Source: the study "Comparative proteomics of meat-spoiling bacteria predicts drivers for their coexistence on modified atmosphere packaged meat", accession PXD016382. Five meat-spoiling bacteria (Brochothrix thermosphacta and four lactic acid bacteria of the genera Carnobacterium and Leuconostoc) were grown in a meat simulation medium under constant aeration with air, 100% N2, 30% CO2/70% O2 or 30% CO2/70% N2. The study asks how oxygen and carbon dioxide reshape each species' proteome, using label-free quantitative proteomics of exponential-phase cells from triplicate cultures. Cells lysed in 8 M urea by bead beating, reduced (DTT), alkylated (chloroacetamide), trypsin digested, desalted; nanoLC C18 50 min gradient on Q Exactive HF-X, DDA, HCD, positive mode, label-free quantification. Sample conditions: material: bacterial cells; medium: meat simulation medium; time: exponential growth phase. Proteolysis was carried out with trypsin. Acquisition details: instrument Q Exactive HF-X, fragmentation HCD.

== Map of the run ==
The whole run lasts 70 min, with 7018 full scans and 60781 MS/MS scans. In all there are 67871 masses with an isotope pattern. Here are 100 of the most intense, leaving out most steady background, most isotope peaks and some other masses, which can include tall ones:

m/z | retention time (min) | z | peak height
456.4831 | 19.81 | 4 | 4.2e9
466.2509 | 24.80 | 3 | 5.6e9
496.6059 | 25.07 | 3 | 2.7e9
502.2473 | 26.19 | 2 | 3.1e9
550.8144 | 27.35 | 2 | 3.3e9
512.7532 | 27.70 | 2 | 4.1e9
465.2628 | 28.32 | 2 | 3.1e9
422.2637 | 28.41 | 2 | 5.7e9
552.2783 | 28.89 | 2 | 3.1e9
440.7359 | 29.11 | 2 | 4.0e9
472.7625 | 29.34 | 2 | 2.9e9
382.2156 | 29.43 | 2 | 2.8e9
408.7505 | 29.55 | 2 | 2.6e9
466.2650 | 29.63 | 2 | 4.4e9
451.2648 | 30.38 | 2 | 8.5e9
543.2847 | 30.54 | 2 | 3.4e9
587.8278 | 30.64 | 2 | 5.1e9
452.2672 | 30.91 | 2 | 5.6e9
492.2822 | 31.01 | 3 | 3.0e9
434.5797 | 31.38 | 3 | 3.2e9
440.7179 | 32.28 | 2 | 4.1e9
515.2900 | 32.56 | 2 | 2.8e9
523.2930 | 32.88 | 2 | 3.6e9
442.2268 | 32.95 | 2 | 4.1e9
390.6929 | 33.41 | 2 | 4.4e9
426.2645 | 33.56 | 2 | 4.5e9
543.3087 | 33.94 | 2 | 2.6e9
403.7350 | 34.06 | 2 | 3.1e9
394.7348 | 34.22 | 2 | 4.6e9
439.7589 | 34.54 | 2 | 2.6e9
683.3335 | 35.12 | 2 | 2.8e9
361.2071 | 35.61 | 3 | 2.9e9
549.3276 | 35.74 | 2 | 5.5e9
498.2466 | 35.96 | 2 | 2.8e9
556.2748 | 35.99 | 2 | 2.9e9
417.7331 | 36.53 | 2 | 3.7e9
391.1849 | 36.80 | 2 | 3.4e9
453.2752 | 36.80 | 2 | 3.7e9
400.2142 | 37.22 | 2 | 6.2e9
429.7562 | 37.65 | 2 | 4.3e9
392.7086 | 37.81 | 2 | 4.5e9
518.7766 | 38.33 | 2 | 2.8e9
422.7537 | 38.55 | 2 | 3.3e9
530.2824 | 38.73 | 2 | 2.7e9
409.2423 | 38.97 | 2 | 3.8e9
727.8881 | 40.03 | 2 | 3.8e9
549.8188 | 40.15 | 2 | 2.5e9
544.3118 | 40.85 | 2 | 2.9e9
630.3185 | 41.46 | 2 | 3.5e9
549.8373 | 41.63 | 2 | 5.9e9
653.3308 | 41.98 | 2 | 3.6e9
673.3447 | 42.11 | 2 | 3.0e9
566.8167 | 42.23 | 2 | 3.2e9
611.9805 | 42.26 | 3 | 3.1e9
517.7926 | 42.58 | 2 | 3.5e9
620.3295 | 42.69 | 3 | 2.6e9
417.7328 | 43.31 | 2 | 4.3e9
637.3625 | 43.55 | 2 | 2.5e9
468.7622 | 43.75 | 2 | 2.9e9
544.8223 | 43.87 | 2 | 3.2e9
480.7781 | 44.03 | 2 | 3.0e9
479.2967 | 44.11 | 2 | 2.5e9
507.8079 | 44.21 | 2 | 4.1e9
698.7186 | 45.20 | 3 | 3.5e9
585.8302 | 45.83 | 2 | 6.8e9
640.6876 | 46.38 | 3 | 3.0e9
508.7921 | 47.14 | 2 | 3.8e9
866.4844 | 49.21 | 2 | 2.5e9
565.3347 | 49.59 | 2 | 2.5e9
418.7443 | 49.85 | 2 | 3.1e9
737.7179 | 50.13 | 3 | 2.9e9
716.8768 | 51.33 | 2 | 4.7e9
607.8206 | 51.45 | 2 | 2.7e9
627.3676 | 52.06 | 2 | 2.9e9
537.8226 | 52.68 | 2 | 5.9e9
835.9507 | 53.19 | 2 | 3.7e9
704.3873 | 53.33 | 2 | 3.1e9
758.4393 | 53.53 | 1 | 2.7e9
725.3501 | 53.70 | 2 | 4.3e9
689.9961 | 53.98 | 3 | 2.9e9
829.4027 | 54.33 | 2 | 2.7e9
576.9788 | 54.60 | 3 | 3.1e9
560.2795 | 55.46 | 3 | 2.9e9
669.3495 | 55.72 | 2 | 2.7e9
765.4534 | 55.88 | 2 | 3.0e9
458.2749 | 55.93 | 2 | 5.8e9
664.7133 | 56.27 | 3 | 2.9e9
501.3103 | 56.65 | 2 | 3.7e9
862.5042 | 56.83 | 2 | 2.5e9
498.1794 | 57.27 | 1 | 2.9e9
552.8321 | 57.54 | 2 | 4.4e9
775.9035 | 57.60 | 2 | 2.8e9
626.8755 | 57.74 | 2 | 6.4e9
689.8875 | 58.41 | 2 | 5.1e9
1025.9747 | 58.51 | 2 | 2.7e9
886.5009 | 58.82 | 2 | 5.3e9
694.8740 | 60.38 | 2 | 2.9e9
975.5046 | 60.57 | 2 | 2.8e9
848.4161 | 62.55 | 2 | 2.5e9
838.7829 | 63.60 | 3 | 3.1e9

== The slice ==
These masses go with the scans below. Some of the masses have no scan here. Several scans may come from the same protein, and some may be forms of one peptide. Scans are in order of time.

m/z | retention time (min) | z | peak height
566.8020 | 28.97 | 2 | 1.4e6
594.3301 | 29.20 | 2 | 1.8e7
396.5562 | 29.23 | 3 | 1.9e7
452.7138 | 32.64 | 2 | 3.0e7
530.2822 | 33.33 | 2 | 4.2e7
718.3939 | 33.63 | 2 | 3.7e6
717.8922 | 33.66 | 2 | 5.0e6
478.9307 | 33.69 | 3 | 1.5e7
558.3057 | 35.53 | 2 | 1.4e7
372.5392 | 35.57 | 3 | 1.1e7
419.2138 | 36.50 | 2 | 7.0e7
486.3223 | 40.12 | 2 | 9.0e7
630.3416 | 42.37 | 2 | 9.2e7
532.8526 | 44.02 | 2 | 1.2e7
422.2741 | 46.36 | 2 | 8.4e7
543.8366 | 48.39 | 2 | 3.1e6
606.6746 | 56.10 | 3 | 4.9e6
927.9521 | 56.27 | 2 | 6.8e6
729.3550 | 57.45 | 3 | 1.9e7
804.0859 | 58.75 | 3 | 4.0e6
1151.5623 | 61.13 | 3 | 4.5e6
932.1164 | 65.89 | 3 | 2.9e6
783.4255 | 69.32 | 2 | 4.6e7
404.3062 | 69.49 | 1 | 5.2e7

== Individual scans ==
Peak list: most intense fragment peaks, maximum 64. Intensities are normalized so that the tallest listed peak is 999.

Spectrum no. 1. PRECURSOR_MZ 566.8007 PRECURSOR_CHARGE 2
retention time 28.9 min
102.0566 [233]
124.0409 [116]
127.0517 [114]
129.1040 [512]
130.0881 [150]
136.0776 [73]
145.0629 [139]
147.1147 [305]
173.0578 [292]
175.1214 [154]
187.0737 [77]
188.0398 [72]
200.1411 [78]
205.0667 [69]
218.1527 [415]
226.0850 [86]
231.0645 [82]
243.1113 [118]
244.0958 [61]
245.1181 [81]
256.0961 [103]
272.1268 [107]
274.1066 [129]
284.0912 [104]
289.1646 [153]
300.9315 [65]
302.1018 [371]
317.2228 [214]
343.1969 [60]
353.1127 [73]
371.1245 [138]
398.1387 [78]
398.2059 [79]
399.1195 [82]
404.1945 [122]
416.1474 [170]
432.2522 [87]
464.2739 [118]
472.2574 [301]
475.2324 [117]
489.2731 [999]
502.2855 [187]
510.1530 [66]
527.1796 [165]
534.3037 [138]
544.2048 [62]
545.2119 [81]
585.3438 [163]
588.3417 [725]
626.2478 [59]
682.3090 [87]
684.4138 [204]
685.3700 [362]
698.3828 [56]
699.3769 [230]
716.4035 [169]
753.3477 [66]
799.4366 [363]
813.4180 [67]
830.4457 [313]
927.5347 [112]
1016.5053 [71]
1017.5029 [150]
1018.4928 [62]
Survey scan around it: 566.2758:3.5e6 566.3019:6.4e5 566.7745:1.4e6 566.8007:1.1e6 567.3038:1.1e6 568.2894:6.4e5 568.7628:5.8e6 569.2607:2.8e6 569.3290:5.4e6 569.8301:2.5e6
Best candidate: GM(+15.99)KDVLPAER with an M+1 precursor (prob. 85%); or other (prob. 15%)
Fragment annotation: y7 799.44, y4 472.26, immonium E 102.06, y6 684.41, y5 585.34, y1 175.12, precursor-CH4SO++ 534.30, y8++ 464.27, y8 927.53, b2 205.07

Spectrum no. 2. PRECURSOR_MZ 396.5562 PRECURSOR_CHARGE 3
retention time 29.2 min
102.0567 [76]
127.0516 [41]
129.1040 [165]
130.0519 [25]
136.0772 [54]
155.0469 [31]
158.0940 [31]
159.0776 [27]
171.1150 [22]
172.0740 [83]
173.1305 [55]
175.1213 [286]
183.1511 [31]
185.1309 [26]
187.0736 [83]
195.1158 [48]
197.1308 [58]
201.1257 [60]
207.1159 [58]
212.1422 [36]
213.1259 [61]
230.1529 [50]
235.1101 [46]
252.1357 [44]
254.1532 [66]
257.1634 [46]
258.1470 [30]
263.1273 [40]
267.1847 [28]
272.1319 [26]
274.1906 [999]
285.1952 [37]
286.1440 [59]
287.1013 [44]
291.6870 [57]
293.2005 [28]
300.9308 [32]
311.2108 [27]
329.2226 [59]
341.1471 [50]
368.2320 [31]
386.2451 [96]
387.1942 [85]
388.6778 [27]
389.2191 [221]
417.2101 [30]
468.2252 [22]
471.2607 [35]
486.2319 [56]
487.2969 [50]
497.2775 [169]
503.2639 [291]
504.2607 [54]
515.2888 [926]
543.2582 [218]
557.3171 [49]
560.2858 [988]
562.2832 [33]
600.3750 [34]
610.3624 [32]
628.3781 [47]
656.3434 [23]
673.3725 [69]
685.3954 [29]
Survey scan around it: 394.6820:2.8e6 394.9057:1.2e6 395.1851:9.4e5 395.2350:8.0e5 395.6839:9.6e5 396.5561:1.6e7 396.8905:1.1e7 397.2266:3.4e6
Best candidate: KTVGEIGNDVR (prob. 99%)
Fragment annotation: y2 274.19, y5 560.29, b5 515.29, y4 503.26, y1 175.12, y3 389.22, y5-NH3 543.26, b5-H2O 497.28, b4 386.25, int(TVGE) 387.19, int(GN) 172.07, int(GE) 187.07, immonium E 102.06, y6 673.37, b2-NH3 213.13, int(TV) 201.13, int(VGE) 286.14, b3 329.22, y4-NH3 486.23, int(TV-CO) 173.13, a5 487.30, b2 230.15, y3++ 195.12, b6 628.38, y2-NH3 257.16, int(GND) 287.10, y4++ 252.14, b2-H2O 212.14, a6 600.38, b6-H2O 610.36, y1-NH3 158.09, b4-H2O 368.23, b5++ 258.15, b7 685.40, b3-H2O 311.21, int(GE-CO) 159.08, y5-NH3++ 272.13, y6-NH3 656.34, int(IG) 171.12

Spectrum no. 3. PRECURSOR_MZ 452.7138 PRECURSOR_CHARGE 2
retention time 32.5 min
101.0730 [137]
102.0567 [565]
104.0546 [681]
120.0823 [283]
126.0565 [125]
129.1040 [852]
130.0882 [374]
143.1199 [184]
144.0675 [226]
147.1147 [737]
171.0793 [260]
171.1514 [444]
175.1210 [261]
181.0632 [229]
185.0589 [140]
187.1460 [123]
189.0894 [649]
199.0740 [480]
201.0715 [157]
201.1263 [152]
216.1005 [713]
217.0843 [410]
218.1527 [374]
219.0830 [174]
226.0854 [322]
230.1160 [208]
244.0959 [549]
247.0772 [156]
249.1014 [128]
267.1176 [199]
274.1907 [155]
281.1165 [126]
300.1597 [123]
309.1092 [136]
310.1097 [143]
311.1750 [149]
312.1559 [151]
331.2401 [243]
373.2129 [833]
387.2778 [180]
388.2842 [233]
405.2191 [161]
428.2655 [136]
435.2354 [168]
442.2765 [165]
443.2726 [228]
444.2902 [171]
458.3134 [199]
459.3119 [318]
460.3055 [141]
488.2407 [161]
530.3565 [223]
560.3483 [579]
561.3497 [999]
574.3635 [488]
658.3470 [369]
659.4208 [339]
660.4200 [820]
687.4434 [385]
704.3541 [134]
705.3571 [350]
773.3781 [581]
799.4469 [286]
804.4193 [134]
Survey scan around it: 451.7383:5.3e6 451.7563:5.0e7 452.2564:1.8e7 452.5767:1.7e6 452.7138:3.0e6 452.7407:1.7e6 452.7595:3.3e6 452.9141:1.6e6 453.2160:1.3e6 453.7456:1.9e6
Best candidate: MDGIDPEK (prob. 99%)
Fragment annotation: y1-H2O 129.10, y3 373.21, y1 147.11, immonium M 104.05, y7 773.38, immonium E 102.06, y1-NH3 130.09, y6 658.35, a2 219.08, y4 488.24, b2 247.08

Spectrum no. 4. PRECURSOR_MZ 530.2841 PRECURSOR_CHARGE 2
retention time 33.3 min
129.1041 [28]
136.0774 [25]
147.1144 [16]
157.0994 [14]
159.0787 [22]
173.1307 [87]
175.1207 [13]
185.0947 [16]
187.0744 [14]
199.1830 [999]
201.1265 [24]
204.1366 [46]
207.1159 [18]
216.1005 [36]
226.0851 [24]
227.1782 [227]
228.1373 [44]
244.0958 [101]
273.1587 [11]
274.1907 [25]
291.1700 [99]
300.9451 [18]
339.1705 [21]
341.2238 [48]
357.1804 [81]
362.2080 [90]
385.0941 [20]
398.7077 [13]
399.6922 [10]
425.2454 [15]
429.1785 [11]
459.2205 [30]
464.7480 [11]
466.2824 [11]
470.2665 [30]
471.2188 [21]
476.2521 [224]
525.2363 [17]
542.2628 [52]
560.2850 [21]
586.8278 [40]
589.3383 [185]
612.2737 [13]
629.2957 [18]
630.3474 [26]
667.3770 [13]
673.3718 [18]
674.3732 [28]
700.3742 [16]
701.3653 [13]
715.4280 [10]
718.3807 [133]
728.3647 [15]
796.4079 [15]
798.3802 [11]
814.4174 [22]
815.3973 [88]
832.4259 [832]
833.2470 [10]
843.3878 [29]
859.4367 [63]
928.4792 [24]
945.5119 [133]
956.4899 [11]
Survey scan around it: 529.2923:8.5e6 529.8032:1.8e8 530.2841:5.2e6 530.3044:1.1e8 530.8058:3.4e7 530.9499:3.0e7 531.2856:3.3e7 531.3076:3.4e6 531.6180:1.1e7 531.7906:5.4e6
Against scan 2, this peptide measures about 128.09 Da lighter. The peaks in common include scan 2's y1, y2, y5 and y6. Shifted by that mass: that scan's b3 to 201.13 (b2 here).
Best candidate: TVGEIGNDVR (prob. 50%); or other (prob. 50%)
Fragment annotation: a2 173.13, y8 859.44, y2 274.19, b2 201.13, y5 560.29, y6 673.37, y1 175.12
Probably mixed in: IINEINASGK (2+, m/z 529.80): y1 147.11, y2 204.14, b2 227.18, y3 291.17, b3 341.22, y4 362.21, b4 470.27, y5 476.25, y6 589.34, y7 718.38, y8 832.43, y9 945.51

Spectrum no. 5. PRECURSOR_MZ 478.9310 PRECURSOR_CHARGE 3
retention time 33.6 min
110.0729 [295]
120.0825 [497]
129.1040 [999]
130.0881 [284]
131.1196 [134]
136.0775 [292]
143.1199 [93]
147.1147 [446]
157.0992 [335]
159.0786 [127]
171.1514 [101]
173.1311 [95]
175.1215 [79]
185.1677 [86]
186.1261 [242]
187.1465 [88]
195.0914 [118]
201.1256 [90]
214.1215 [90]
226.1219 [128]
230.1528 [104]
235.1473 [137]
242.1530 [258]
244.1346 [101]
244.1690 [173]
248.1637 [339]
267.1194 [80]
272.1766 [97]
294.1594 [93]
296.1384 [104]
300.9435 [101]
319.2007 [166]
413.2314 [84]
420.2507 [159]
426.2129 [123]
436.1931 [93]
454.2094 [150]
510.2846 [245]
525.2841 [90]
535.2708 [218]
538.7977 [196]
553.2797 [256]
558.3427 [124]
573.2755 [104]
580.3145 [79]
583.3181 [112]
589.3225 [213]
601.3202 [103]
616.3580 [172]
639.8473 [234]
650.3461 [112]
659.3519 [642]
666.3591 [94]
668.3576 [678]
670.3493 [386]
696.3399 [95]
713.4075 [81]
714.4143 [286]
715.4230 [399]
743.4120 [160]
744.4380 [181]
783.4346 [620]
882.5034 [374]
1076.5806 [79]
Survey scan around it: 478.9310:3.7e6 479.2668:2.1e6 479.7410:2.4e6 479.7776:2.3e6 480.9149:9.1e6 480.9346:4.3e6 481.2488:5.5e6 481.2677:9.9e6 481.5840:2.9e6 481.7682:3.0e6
Best candidate: VGTTGHVLSYTATK (prob. 99%)
Fragment annotation: a2 129.10, y13++ 668.36, y13-H2O++ 659.35, y7 783.43, y1 147.11, y6 670.35, y8 882.50, y2 248.16, b2 157.10, immonium H 110.07, immonium Y 136.08, y1-NH3 130.09, b6 553.28, y9++ 510.28, y12++ 639.85, b6-H2O 535.27, y11++ 589.32, y10++ 538.80, y3 319.20, y4 420.25, int(GT) 159.08, int(GH) 195.09, y5 583.32, a3 230.15, int(TGH) 296.14, int(LS-CO) 173.13, int(GHV) 294.16, a6 525.28, int(LS) 201.13, y10 1076.58, y11-H2O++ 580.31

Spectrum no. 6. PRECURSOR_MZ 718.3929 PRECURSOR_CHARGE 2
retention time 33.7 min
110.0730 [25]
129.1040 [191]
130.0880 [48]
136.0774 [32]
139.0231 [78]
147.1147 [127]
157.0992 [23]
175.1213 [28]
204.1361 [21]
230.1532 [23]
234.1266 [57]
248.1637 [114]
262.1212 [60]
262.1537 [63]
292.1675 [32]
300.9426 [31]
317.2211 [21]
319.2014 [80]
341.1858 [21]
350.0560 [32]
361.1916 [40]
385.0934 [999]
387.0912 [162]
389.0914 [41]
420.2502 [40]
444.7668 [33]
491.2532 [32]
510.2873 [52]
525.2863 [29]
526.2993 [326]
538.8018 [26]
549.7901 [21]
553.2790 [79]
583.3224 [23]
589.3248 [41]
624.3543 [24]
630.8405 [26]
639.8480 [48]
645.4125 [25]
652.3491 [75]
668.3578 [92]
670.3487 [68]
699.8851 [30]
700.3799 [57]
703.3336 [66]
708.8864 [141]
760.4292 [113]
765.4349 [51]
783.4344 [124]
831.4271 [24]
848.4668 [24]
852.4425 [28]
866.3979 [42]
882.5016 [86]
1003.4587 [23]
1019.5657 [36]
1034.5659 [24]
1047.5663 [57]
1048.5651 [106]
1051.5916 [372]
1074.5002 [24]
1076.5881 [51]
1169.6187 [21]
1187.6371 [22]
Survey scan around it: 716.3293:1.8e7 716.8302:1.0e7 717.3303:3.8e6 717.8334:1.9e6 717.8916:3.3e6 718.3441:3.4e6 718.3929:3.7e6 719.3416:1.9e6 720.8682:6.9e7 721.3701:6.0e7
Best candidate: VGTTGHVLSYTATK with an M+1 precursor (prob. 99%)
Fragment annotation: a2 129.10, precursor-H2O++ 708.89, y1 147.11, y7 783.43, y2 248.16, y13++ 668.36, y8 882.50, y3 319.20, b6 553.28, b7 652.35, y6 670.35, y9++ 510.29, b8 765.43, y10 1076.59, y12++ 639.85, y1-NH3 130.09, y11++ 589.32, y4 420.25, y9 1019.57, immonium Y 136.08, a6 525.29, y12-H2O++ 630.84, y10++ 538.80, immonium H 110.07, a7 624.35, a3 230.15, b2 157.10, b12-H2O 1169.62, b4-H2O 341.19, b11-H2O++ 549.79

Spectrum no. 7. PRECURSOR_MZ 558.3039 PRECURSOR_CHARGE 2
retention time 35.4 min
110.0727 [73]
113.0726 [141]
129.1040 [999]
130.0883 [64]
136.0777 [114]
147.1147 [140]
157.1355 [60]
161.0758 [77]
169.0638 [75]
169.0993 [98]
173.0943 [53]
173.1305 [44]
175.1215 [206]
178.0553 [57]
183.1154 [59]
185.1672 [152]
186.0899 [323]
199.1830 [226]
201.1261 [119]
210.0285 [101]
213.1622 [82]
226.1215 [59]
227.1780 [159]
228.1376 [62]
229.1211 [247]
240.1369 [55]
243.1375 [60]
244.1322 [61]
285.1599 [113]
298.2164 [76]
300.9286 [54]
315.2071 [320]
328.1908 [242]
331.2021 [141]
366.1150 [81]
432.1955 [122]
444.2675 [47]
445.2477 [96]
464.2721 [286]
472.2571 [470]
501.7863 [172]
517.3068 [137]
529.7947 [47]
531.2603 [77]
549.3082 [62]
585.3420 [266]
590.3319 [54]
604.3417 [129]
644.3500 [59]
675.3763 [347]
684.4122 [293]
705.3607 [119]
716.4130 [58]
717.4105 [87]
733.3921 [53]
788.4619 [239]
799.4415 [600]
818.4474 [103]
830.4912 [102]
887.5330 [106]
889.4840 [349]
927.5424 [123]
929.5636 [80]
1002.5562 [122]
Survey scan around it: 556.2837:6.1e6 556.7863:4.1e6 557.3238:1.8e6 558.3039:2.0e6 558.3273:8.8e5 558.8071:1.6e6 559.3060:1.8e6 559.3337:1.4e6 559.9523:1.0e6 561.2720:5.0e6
Best candidate: GMKDVLPAER (prob. 99%)
Fragment annotation: y7 799.44, y4 472.26, y6 684.41, y8++ 464.27, y5 585.34, int(DVL) 328.19, y1 175.12, y8 927.54, b4 432.20, b5 531.26, a2 161.08, b6 644.35, y9++ 529.79

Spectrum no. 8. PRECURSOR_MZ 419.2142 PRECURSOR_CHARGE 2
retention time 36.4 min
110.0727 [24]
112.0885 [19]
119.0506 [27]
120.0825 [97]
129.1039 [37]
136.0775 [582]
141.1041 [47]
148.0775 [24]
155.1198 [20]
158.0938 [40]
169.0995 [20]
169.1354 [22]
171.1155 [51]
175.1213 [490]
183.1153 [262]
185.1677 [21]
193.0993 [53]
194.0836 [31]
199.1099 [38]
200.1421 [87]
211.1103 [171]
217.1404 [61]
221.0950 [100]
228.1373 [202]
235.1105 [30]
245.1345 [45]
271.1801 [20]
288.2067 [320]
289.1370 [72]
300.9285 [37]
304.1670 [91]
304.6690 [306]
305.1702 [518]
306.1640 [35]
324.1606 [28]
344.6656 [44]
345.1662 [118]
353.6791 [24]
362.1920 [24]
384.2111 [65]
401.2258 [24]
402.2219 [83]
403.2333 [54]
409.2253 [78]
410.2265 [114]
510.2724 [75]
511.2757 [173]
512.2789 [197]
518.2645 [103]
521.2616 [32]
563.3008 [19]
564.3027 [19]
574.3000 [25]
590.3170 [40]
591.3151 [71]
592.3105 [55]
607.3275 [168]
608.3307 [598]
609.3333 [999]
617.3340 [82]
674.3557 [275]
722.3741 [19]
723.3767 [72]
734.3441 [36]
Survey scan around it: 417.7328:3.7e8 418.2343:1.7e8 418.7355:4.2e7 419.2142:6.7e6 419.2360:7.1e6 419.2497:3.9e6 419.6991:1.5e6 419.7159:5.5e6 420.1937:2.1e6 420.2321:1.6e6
Best candidate: YGVDDIR (prob. 99%)
Fragment annotation: immonium Y 136.08, y1 175.12, y2 288.21, y6 674.36, y4 518.26, b2 221.10, y5 617.33, y3 403.23, a2 193.10, y1-NH3 158.09, y2-NH3 271.18, immonium R-NH3 112.09

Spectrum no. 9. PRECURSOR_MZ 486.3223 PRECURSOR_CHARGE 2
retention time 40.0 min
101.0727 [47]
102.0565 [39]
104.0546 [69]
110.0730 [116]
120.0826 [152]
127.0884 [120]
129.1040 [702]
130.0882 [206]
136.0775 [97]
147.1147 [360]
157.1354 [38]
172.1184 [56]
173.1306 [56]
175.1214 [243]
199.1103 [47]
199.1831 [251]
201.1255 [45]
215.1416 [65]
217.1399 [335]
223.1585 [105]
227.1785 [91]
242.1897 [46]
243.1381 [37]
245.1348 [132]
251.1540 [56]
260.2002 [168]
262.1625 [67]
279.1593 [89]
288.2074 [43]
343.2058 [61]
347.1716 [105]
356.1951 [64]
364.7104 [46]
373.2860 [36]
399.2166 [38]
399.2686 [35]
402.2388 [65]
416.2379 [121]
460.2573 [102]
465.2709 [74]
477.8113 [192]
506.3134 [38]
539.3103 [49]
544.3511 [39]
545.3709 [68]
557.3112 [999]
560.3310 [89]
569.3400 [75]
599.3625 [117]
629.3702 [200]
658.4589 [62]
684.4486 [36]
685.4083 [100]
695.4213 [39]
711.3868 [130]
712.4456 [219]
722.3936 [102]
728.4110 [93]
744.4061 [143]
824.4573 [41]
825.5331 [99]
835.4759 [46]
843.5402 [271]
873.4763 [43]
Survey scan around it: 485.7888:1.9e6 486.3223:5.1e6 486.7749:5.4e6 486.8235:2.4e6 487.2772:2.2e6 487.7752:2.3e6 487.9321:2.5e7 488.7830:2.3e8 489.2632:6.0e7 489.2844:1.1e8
Best candidate: KGQLTALLK (prob. 99%)
Fragment annotation: y1-H2O 129.10, y1 147.11, y8 843.54, b7 712.45, y1-NH3 130.09, precursor-NH3++ 477.81, y2 260.20, b6 599.36, b8 825.53, y5 545.37, y6 658.46, immonium Q 101.07, y2-H2O 242.19, b7-NH3 695.42, y3 373.29, a7 684.45, int(LTAL) 399.27

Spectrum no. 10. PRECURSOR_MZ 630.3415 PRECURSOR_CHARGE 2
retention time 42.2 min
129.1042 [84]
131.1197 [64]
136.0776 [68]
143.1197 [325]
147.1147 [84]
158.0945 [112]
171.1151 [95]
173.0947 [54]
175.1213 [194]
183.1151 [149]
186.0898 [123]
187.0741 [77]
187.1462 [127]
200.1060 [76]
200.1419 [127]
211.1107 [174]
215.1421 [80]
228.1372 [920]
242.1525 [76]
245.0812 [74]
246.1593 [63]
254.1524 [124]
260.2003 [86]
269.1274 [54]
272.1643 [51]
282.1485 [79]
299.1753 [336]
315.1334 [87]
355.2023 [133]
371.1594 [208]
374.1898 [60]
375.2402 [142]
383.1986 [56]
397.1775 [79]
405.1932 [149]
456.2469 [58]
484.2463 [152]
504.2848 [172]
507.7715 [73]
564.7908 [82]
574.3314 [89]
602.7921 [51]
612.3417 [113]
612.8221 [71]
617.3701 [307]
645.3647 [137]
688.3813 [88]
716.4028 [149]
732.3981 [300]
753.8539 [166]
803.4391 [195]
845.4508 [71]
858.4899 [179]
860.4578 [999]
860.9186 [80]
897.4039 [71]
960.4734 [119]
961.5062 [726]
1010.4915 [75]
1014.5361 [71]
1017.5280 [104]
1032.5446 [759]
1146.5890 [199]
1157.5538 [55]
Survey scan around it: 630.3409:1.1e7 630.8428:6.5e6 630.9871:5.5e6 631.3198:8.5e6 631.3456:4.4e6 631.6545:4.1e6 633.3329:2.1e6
Best candidate: INATGADIESLR (prob. 99%)
Fragment annotation: y8 860.46, b2 228.14, y10 1032.54, y9 961.51, b3 299.18, y5 617.37, y6 732.40, y11 1146.59, y7 803.44, y1 175.12, b2-NH3 211.11, y4 504.28, y3 375.24, a2 200.14, int(NA) 186.09, y1-NH3 158.09, y11-H2O++ 564.79, b3-NH3 282.15, y10-H2O++ 507.77, y10-H2O 1014.54, b4-NH3 383.20, int(AT) 173.09
Probably mixed in: EGLDEAAANELK (2+, m/z 630.32): y1 147.11, b2 187.07, y2 260.20, y5 574.33, y6 645.36, y7 716.40, y8 845.45, y9 960.47

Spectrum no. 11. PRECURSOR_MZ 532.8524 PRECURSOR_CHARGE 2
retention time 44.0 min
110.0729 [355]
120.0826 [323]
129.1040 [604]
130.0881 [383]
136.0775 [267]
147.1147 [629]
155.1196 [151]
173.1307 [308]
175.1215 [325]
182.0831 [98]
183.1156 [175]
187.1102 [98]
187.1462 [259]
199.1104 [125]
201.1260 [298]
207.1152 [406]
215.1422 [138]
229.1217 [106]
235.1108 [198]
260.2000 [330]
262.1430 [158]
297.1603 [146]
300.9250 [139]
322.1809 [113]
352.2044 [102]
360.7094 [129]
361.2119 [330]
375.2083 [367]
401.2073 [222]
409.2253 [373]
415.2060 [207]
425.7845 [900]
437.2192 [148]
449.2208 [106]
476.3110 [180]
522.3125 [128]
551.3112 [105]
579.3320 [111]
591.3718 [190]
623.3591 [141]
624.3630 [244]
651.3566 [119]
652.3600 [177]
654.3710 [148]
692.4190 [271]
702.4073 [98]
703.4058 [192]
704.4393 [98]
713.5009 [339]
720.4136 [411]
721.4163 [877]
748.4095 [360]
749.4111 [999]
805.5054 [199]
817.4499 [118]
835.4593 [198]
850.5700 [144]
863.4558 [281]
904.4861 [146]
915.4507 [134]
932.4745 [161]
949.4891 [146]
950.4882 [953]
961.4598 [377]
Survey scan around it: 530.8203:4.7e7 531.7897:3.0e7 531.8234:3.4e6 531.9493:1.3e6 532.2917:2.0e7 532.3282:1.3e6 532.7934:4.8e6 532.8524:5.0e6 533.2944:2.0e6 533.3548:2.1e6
Best candidate: LTHGGLLIIK (prob. 99%)
Fragment annotation: y8++ 425.78, y1 147.11, y1-H2O 129.10, y1-NH3 130.09, b4 409.23, immonium H 110.07, y7 713.50, y2 260.20, b7 692.42, a2 187.15, b8 805.51, y9++ 476.31, y8 850.57, b2 215.14, b6 579.33, b3 352.20

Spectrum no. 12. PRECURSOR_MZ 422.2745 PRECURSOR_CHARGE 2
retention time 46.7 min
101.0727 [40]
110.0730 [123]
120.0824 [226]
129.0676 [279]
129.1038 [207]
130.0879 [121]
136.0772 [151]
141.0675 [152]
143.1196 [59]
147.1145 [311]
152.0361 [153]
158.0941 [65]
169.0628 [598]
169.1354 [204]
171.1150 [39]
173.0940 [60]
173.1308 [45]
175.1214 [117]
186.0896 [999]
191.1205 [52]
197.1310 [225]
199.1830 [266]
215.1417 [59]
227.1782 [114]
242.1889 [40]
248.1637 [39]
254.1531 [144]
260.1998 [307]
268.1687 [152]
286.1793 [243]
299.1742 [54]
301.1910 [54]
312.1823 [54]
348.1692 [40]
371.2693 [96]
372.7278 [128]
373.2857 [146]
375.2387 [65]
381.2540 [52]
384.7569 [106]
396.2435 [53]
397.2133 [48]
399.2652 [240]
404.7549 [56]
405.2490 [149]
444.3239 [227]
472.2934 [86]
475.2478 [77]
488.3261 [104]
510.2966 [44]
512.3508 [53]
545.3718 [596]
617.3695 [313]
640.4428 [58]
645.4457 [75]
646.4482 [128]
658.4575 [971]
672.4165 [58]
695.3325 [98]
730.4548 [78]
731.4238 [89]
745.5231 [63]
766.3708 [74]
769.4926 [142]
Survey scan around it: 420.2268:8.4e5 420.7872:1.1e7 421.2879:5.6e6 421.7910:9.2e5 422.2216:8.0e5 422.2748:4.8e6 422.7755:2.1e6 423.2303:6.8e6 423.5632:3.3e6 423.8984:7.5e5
Compared with scan 9, the neutral mass is about 128.10 Da lighter. The peaks in common include scan 9's y1, y2, y3, y5 and y6.
Best candidate: GQLTALLK (prob. 95%)
Fragment annotation: b2 186.09, y6 658.46, b2-NH3 169.06, y5 545.37, y1 147.11, y2 260.20, int(LL-CO) 199.18, int(LTA) 286.18, int(LTAL) 399.27, y4 444.32, int(LT-H2O) 197.13, y1-H2O 129.10, int(LTA-H2O) 268.17, y3 373.29, y7-NH3 769.49, y1-NH3 130.09, int(LL) 227.18, y7-H2O++ 384.76, a2 158.09, int(TA) 173.09, int(LT) 215.14, y6-H2O 640.44, b3 299.17, immonium Q 101.07, y2-H2O 242.19

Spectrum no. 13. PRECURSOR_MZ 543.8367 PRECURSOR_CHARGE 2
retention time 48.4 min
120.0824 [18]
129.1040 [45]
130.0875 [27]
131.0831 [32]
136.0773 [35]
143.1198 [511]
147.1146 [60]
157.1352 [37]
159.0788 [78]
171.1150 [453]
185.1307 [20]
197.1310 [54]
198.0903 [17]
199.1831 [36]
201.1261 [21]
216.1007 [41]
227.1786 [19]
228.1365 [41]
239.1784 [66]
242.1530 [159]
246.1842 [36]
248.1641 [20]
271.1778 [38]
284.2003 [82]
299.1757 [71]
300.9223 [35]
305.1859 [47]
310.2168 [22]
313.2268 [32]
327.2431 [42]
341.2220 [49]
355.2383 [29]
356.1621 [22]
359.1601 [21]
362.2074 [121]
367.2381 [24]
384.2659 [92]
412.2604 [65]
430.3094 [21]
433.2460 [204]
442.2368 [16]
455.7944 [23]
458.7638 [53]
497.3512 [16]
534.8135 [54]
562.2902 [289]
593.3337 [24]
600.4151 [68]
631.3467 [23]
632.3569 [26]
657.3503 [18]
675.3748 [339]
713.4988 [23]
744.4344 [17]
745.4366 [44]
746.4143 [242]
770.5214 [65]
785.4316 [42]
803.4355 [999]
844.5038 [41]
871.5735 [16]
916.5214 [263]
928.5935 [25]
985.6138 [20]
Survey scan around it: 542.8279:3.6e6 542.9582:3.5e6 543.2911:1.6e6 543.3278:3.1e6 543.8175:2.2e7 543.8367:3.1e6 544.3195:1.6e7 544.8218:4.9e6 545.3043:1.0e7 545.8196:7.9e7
Best candidate: TGGTGLGLAIVK (prob. 90%)
Fragment annotation: b2 159.08, y6 600.42, y8 770.52, y1 147.11, y1-H2O 129.10, b3 216.10, y2 246.18, a2 131.08, y1-NH3 130.09, y10 928.59, y7 713.50, y10-H2O++ 455.79, b5-H2O 356.16, y4 430.31, y11 985.61, b3-H2O 198.09, y9 871.57
Probably mixed in: GLLGAIEAGGTK (2+, m/z 543.82): b2 171.12, y2 248.16, b3 284.20, y3 305.19, b4 341.22, y4 362.21, b5 412.26, y5 433.25, y6 562.29, y7 675.37, y8 746.41, y9 803.44, y10 916.52

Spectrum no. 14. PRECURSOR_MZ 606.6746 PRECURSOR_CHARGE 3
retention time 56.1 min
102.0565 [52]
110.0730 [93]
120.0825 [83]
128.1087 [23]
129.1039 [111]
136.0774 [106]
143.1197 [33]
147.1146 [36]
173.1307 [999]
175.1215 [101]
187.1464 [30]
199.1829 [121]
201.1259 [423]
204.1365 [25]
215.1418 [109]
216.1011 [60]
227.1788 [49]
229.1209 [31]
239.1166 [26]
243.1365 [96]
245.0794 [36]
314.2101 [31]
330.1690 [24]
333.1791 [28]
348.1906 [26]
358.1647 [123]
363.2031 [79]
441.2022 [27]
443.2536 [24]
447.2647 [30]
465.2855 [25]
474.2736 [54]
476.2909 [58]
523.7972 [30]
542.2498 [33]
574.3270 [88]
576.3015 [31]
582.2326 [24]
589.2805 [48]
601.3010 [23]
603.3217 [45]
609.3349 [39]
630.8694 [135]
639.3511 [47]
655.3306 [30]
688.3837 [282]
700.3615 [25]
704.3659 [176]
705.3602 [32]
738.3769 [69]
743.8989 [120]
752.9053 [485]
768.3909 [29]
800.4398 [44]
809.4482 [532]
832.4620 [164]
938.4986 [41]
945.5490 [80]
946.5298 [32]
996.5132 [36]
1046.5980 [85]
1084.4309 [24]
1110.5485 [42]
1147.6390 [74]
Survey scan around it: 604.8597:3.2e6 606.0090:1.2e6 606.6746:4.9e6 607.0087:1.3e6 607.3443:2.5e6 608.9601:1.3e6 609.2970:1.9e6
Best candidate: SLIEDLTTLKTEAVER (prob. 99%)
Fragment annotation: a2 173.13, y14++ 809.45, y13++ 752.91, b2 201.13, y12++ 688.38, y6 704.37, y7 832.46, y11++ 630.87, int(IED) 358.16, int(LI-CO) 199.18, y13-H2O++ 743.90, int(LT) 215.14, y1 175.12, int(IE) 243.14, y10++ 574.33, y9 1046.60, y8 945.55, y10 1147.64, y4 474.27, immonium E 102.06, int(LI) 227.18, y5 603.32, y14-H2O++ 800.44, int(ED) 245.08, b3 314.21, int(DL) 229.12, y9++ 523.80, int(LT-CO) 187.15, b4 443.25, int(DLT) 330.17
Probably mixed in: LSHISTGGGASLEYLEGK (3+, m/z 606.99): y1 147.11, y2 204.14, y3 333.18, y5 609.33, b6 639.35, y6 738.38, y8 938.50

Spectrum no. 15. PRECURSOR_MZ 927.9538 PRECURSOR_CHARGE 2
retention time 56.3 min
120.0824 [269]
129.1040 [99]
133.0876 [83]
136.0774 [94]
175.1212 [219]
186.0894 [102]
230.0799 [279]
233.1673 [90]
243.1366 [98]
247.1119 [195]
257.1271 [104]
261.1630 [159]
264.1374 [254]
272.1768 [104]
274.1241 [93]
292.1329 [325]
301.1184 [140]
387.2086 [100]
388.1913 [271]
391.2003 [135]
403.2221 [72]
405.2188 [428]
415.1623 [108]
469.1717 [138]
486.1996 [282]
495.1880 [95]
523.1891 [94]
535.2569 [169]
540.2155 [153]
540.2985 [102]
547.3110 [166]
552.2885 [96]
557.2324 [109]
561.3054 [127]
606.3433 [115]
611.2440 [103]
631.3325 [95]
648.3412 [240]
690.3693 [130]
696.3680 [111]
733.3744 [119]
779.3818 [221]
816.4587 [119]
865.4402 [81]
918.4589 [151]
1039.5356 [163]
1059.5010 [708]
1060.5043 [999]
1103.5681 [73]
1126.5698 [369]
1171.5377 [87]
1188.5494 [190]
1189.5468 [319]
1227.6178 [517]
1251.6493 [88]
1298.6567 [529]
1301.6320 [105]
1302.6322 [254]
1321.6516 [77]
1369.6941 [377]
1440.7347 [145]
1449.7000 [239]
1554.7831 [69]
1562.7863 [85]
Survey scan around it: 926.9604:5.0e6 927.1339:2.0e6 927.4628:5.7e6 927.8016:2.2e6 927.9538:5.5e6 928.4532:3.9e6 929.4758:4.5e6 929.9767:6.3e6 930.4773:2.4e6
Best candidate: DNANAAATSLFMSGLSER (prob. 90%)
Fragment annotation: y12 1298.66, y11 1227.62, y13 1369.69, y10 1126.57, b12-H2O 1189.55, b5 486.20, b2 230.08, immonium F 120.08, y6 648.34, y7 779.38, y1 175.12, y9 1039.54, int(LF) 261.16, b6-NH3 540.22, y14 1440.73, b3 301.12, b5-NH3 469.17, y3 391.20, y5 561.31, b6 557.23, b4 415.16, int(ANA) 257.13, b7-NH3 611.24, int(NA) 186.09, int(LF-CO) 233.17, y15 1554.78
Probably mixed in: QYLFLEPNDADMQIR (2+, m/z 926.96): b2 292.13, b3 405.22, y4 547.31, b4 552.29, y6 733.37, y9 1059.50, y10 1188.55, y11 1301.63

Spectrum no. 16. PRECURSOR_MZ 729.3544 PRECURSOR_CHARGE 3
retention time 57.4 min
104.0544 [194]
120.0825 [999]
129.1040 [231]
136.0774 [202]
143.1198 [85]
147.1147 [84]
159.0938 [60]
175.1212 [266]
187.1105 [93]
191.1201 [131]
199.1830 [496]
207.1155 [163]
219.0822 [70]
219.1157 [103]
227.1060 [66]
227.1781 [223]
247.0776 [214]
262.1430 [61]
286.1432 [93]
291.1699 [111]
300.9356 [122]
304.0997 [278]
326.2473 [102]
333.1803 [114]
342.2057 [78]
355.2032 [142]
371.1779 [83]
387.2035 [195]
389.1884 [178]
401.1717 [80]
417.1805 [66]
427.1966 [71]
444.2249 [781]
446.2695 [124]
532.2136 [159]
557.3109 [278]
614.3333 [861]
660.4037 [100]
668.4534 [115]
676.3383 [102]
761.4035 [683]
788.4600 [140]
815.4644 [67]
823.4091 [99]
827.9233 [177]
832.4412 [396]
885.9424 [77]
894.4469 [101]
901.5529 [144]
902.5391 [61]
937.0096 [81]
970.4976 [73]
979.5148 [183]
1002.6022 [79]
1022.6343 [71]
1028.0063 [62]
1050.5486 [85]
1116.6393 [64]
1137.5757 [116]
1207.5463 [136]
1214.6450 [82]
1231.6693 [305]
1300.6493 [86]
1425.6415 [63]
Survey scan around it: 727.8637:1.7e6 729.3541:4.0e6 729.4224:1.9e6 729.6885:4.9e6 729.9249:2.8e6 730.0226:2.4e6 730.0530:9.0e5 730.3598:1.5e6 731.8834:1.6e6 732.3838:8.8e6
Best candidate: MDGIDPEKYSAFAFGLGPDR (prob. 99%)
Fragment annotation: immonium F 120.08, y6 614.33, y4 444.22, y7 761.40, y8 832.44, b3 304.10, y5 557.31, y1 175.12, b2 247.08, immonium Y 136.08, y3 387.20, immonium M 104.05, y9 979.51, a4 389.19, y15++ 827.92, b5 532.21, int(PEK) 355.20, b11 1207.55, int(AF-CO) 191.12, y11 1137.58, int(AF) 219.12, int(PEKYSA) 676.34, int(DGI) 286.14, y12 1300.65, y10 1050.55, int(DGID) 401.17, y18++ 970.50, y4-NH3 427.20, a2 219.08, int(PE) 227.11, b4 417.18, b13 1425.64, y19++ 1028.01
Probably mixed in: ILDNTLQTILADK (2+, m/z 729.42): y1 147.11, b2 227.18, y2 262.14, y3 333.18, b3 342.21, y4 446.27, y6 660.40, y7 788.46, y10 1116.64, y11 1231.67

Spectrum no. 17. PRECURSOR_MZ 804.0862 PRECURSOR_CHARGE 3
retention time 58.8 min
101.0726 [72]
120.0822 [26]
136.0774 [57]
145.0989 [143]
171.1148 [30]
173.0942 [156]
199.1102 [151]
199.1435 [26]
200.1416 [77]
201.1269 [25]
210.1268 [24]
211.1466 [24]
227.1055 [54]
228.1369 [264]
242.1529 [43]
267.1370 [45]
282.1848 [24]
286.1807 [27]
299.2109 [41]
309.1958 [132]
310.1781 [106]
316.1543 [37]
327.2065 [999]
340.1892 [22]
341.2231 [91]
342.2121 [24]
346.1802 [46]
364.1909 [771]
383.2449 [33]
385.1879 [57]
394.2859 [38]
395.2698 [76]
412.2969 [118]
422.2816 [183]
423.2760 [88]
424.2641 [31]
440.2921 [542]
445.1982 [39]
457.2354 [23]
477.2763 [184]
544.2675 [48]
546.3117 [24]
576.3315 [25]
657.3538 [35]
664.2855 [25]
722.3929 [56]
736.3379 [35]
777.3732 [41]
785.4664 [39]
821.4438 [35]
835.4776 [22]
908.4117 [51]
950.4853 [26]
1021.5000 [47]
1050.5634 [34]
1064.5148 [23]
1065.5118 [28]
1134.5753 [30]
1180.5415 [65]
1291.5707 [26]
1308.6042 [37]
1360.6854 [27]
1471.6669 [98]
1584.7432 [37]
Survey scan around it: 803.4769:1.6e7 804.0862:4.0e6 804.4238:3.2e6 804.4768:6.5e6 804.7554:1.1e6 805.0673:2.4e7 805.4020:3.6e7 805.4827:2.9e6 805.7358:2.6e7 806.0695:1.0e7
Best candidate: HIELTQITNPEIIMLEADSDK (prob. 90%)
Fragment annotation: immonium Q 101.07, b6 722.39, y8 908.41, y9 1021.50, y7 777.37, b9 1050.56, y10 1134.58, y12 1360.69, y17-H2O++ 950.49, y6 664.29, b7 835.48

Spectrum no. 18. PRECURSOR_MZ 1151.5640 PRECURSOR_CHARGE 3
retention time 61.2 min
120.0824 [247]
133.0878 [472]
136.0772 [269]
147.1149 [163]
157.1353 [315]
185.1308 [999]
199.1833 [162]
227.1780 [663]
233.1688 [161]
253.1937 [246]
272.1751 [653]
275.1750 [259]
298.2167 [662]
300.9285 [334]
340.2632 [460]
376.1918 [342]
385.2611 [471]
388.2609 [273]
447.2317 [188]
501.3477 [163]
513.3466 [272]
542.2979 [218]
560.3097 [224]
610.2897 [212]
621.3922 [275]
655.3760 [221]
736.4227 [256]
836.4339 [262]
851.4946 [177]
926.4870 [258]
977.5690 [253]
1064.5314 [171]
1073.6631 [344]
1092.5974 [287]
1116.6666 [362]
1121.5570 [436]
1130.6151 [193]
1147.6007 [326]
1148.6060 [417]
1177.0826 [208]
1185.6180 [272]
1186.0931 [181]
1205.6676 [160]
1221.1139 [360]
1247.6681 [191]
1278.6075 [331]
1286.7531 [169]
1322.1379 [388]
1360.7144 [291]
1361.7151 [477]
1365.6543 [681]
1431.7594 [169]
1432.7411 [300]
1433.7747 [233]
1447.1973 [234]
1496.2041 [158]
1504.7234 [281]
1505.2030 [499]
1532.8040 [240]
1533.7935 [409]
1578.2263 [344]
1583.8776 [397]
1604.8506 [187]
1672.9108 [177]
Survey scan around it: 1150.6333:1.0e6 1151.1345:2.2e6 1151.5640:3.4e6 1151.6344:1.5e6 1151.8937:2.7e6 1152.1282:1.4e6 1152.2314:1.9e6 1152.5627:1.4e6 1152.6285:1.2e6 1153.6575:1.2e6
Best candidate: IAIFDYSSDAQNNNDLSESYIDQIDHVLPR (prob. 99%)
Fragment annotation: b2 185.13, y24++ 1365.65, b3 298.22, y2 272.18, y3 385.26, y19++ 1121.56, y23++ 1322.14, y21++ 1221.11, y27++ 1578.23, int(IFD) 376.19, y22++ 1278.61, a2 157.14, y9 1092.60, y5 621.39, immonium Y 136.08, y14++ 836.43, y6 736.42, y8 977.57, immonium F 120.08, y25++ 1447.20, b5 560.31, b5-H2O 542.30, y20-NH3++ 1177.08, int(AIFD) 447.23, y18++ 1064.53, y10 1205.67, y26-NH3++ 1496.20

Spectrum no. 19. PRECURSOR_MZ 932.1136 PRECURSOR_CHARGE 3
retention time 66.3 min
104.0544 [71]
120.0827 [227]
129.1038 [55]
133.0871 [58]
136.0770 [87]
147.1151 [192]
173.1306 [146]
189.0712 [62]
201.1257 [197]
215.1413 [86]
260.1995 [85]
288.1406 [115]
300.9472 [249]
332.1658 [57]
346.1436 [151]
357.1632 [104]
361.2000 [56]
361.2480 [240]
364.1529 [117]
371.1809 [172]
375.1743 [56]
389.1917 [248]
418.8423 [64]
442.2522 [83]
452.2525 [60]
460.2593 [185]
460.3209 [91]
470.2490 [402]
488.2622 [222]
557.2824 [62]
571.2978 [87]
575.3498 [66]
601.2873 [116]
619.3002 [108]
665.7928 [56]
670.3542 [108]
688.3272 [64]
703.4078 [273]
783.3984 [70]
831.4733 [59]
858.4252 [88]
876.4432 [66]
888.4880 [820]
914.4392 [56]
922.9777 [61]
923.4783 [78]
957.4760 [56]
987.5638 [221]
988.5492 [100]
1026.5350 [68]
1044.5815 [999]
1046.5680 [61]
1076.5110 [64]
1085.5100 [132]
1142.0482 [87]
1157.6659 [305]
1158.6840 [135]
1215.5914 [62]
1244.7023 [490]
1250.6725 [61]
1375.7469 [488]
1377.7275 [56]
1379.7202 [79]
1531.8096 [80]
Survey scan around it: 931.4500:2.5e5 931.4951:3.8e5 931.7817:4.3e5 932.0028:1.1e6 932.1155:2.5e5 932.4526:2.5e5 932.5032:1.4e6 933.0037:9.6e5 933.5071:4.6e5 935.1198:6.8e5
Best candidate: not identified

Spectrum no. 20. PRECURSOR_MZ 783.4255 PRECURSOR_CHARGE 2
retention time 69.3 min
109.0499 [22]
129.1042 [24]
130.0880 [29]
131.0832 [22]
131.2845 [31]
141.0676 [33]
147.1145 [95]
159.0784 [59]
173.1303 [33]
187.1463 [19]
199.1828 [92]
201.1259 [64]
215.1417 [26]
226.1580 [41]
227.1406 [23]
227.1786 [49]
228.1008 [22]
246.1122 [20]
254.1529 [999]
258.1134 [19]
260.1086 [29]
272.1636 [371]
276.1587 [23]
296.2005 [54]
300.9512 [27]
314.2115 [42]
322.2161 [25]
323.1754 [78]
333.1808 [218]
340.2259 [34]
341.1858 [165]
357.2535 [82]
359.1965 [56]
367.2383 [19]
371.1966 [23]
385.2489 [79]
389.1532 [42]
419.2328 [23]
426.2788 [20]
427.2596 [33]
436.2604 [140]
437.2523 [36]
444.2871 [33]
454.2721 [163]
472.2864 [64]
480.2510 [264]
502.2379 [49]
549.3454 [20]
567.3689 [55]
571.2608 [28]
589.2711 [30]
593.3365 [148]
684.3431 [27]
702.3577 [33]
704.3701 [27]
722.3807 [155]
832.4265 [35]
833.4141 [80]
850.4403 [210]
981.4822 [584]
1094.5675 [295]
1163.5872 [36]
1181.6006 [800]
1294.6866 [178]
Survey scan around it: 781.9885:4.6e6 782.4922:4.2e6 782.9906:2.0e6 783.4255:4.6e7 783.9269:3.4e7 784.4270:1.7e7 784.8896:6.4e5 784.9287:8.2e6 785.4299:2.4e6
Best candidate: GTLLSIMQELFGEK (prob. 99%)
Fragment annotation: b3-H2O 254.15, y10 1181.60, y8 981.48, b3 272.16, y9 1094.57, y4 480.25, y3 333.18, y7 850.44, y11 1294.69, b5-H2O 454.27, y6 722.38, y5 593.34, y1 147.11, int(LL-CO) 199.18, a4 357.25, y7-NH3 833.41, b4 385.25, int(LS) 201.13, b5 472.29, b2 159.08, int(LLS-H2O) 296.20, int(IMQE) 502.24, int(LL) 227.18, int(MQE) 389.15, int(LLS) 314.21, y10-H2O 1163.59, y7-H2O 832.43, a5 444.29, b2-H2O 141.07, int(LS-CO) 173.13, y1-NH3 130.09, int(MQ) 260.11, y6-H2O 704.37, int(TL) 215.14, y1-H2O 129.10, int(QEL) 371.20, y2 276.16, a2 131.08, int(QE) 258.11, int(TL-CO) 187.15, b4-H2O 367.24

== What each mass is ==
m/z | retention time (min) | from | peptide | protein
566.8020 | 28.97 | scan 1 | GM(+15.99)KDVLPAER with an M+1 precursor | pheS
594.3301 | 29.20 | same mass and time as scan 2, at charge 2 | KTVGEIGNDVR | pheS
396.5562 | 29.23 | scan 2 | KTVGEIGNDVR | pheS
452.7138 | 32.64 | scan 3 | MDGIDPEK | pheS
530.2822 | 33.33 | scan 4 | TVGEIGNDVR (uncertain) | pheS, if the peptide is right
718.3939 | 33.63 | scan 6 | VGTTGHVLSYTATK with an M+1 precursor | SAM-dependent methyltransferase (A0AB35FYV5)
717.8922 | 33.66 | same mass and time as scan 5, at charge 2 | VGTTGHVLSYTATK | SAM-dependent methyltransferase (A0AB35FYV5)
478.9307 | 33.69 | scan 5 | VGTTGHVLSYTATK | SAM-dependent methyltransferase (A0AB35FYV5)
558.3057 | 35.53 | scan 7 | GMKDVLPAER | pheS
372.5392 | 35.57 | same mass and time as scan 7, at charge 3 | GMKDVLPAER | pheS
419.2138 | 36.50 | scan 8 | YGVDDIR | pheS
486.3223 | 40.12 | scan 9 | KGQLTALLK | pheS
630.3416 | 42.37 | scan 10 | INATGADIESLR | pheS
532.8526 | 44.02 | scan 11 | LTHGGLLIIK | SAM-dependent methyltransferase (A0AB35FYV5)
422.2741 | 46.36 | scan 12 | GQLTALLK | pheS
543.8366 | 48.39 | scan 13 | TGGTGLGLAIVK | histidine kinase (A0AB35FXX8)
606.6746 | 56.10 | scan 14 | SLIEDLTTLKTEAVER | pheS
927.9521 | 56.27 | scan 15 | DNANAAATSLFMSGLSER | SAM-dependent methyltransferase (A0AB35FYV5)
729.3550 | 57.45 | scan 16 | MDGIDPEKYSAFAFGLGPDR | pheS
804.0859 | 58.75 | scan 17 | HIELTQITNPEIIMLEADSDK | histidine kinase (A0AB35FXX8)
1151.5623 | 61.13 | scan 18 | IAIFDYSSDAQNNNDLSESYIDQIDHVLPR | SAM-dependent methyltransferase (A0AB35FYV5)
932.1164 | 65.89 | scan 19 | unlabelled | -
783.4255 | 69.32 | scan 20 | GTLLSIMQELFGEK | pheS
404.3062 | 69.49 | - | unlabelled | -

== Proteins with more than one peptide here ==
- Scans 1, 2, 3, 7, 8, 9, 10, 12, 14, 16 and 20: 10 peptides of Phenylalanine--tRNA ligase alpha subunit (pheS, A0AB35FXA9). These scans cover residues 2-29, 36-65, 234-247, 300-319 and 325-331 of its 349 residues. Scan 4 may belong here too.
- Scans 5, 6, 11, 15 and 18: 4 peptides of SAM-dependent methyltransferase (KII88_04500, A0AB35FYV5). These scans cover residues 41-72 and 96-135 of its 173 residues.
- Scans 13 and 17: 2 peptides of histidine kinase (KII88_02655, A0AB35FXX8). These scans cover residues 233-253 and 320-331 of its 361 residues.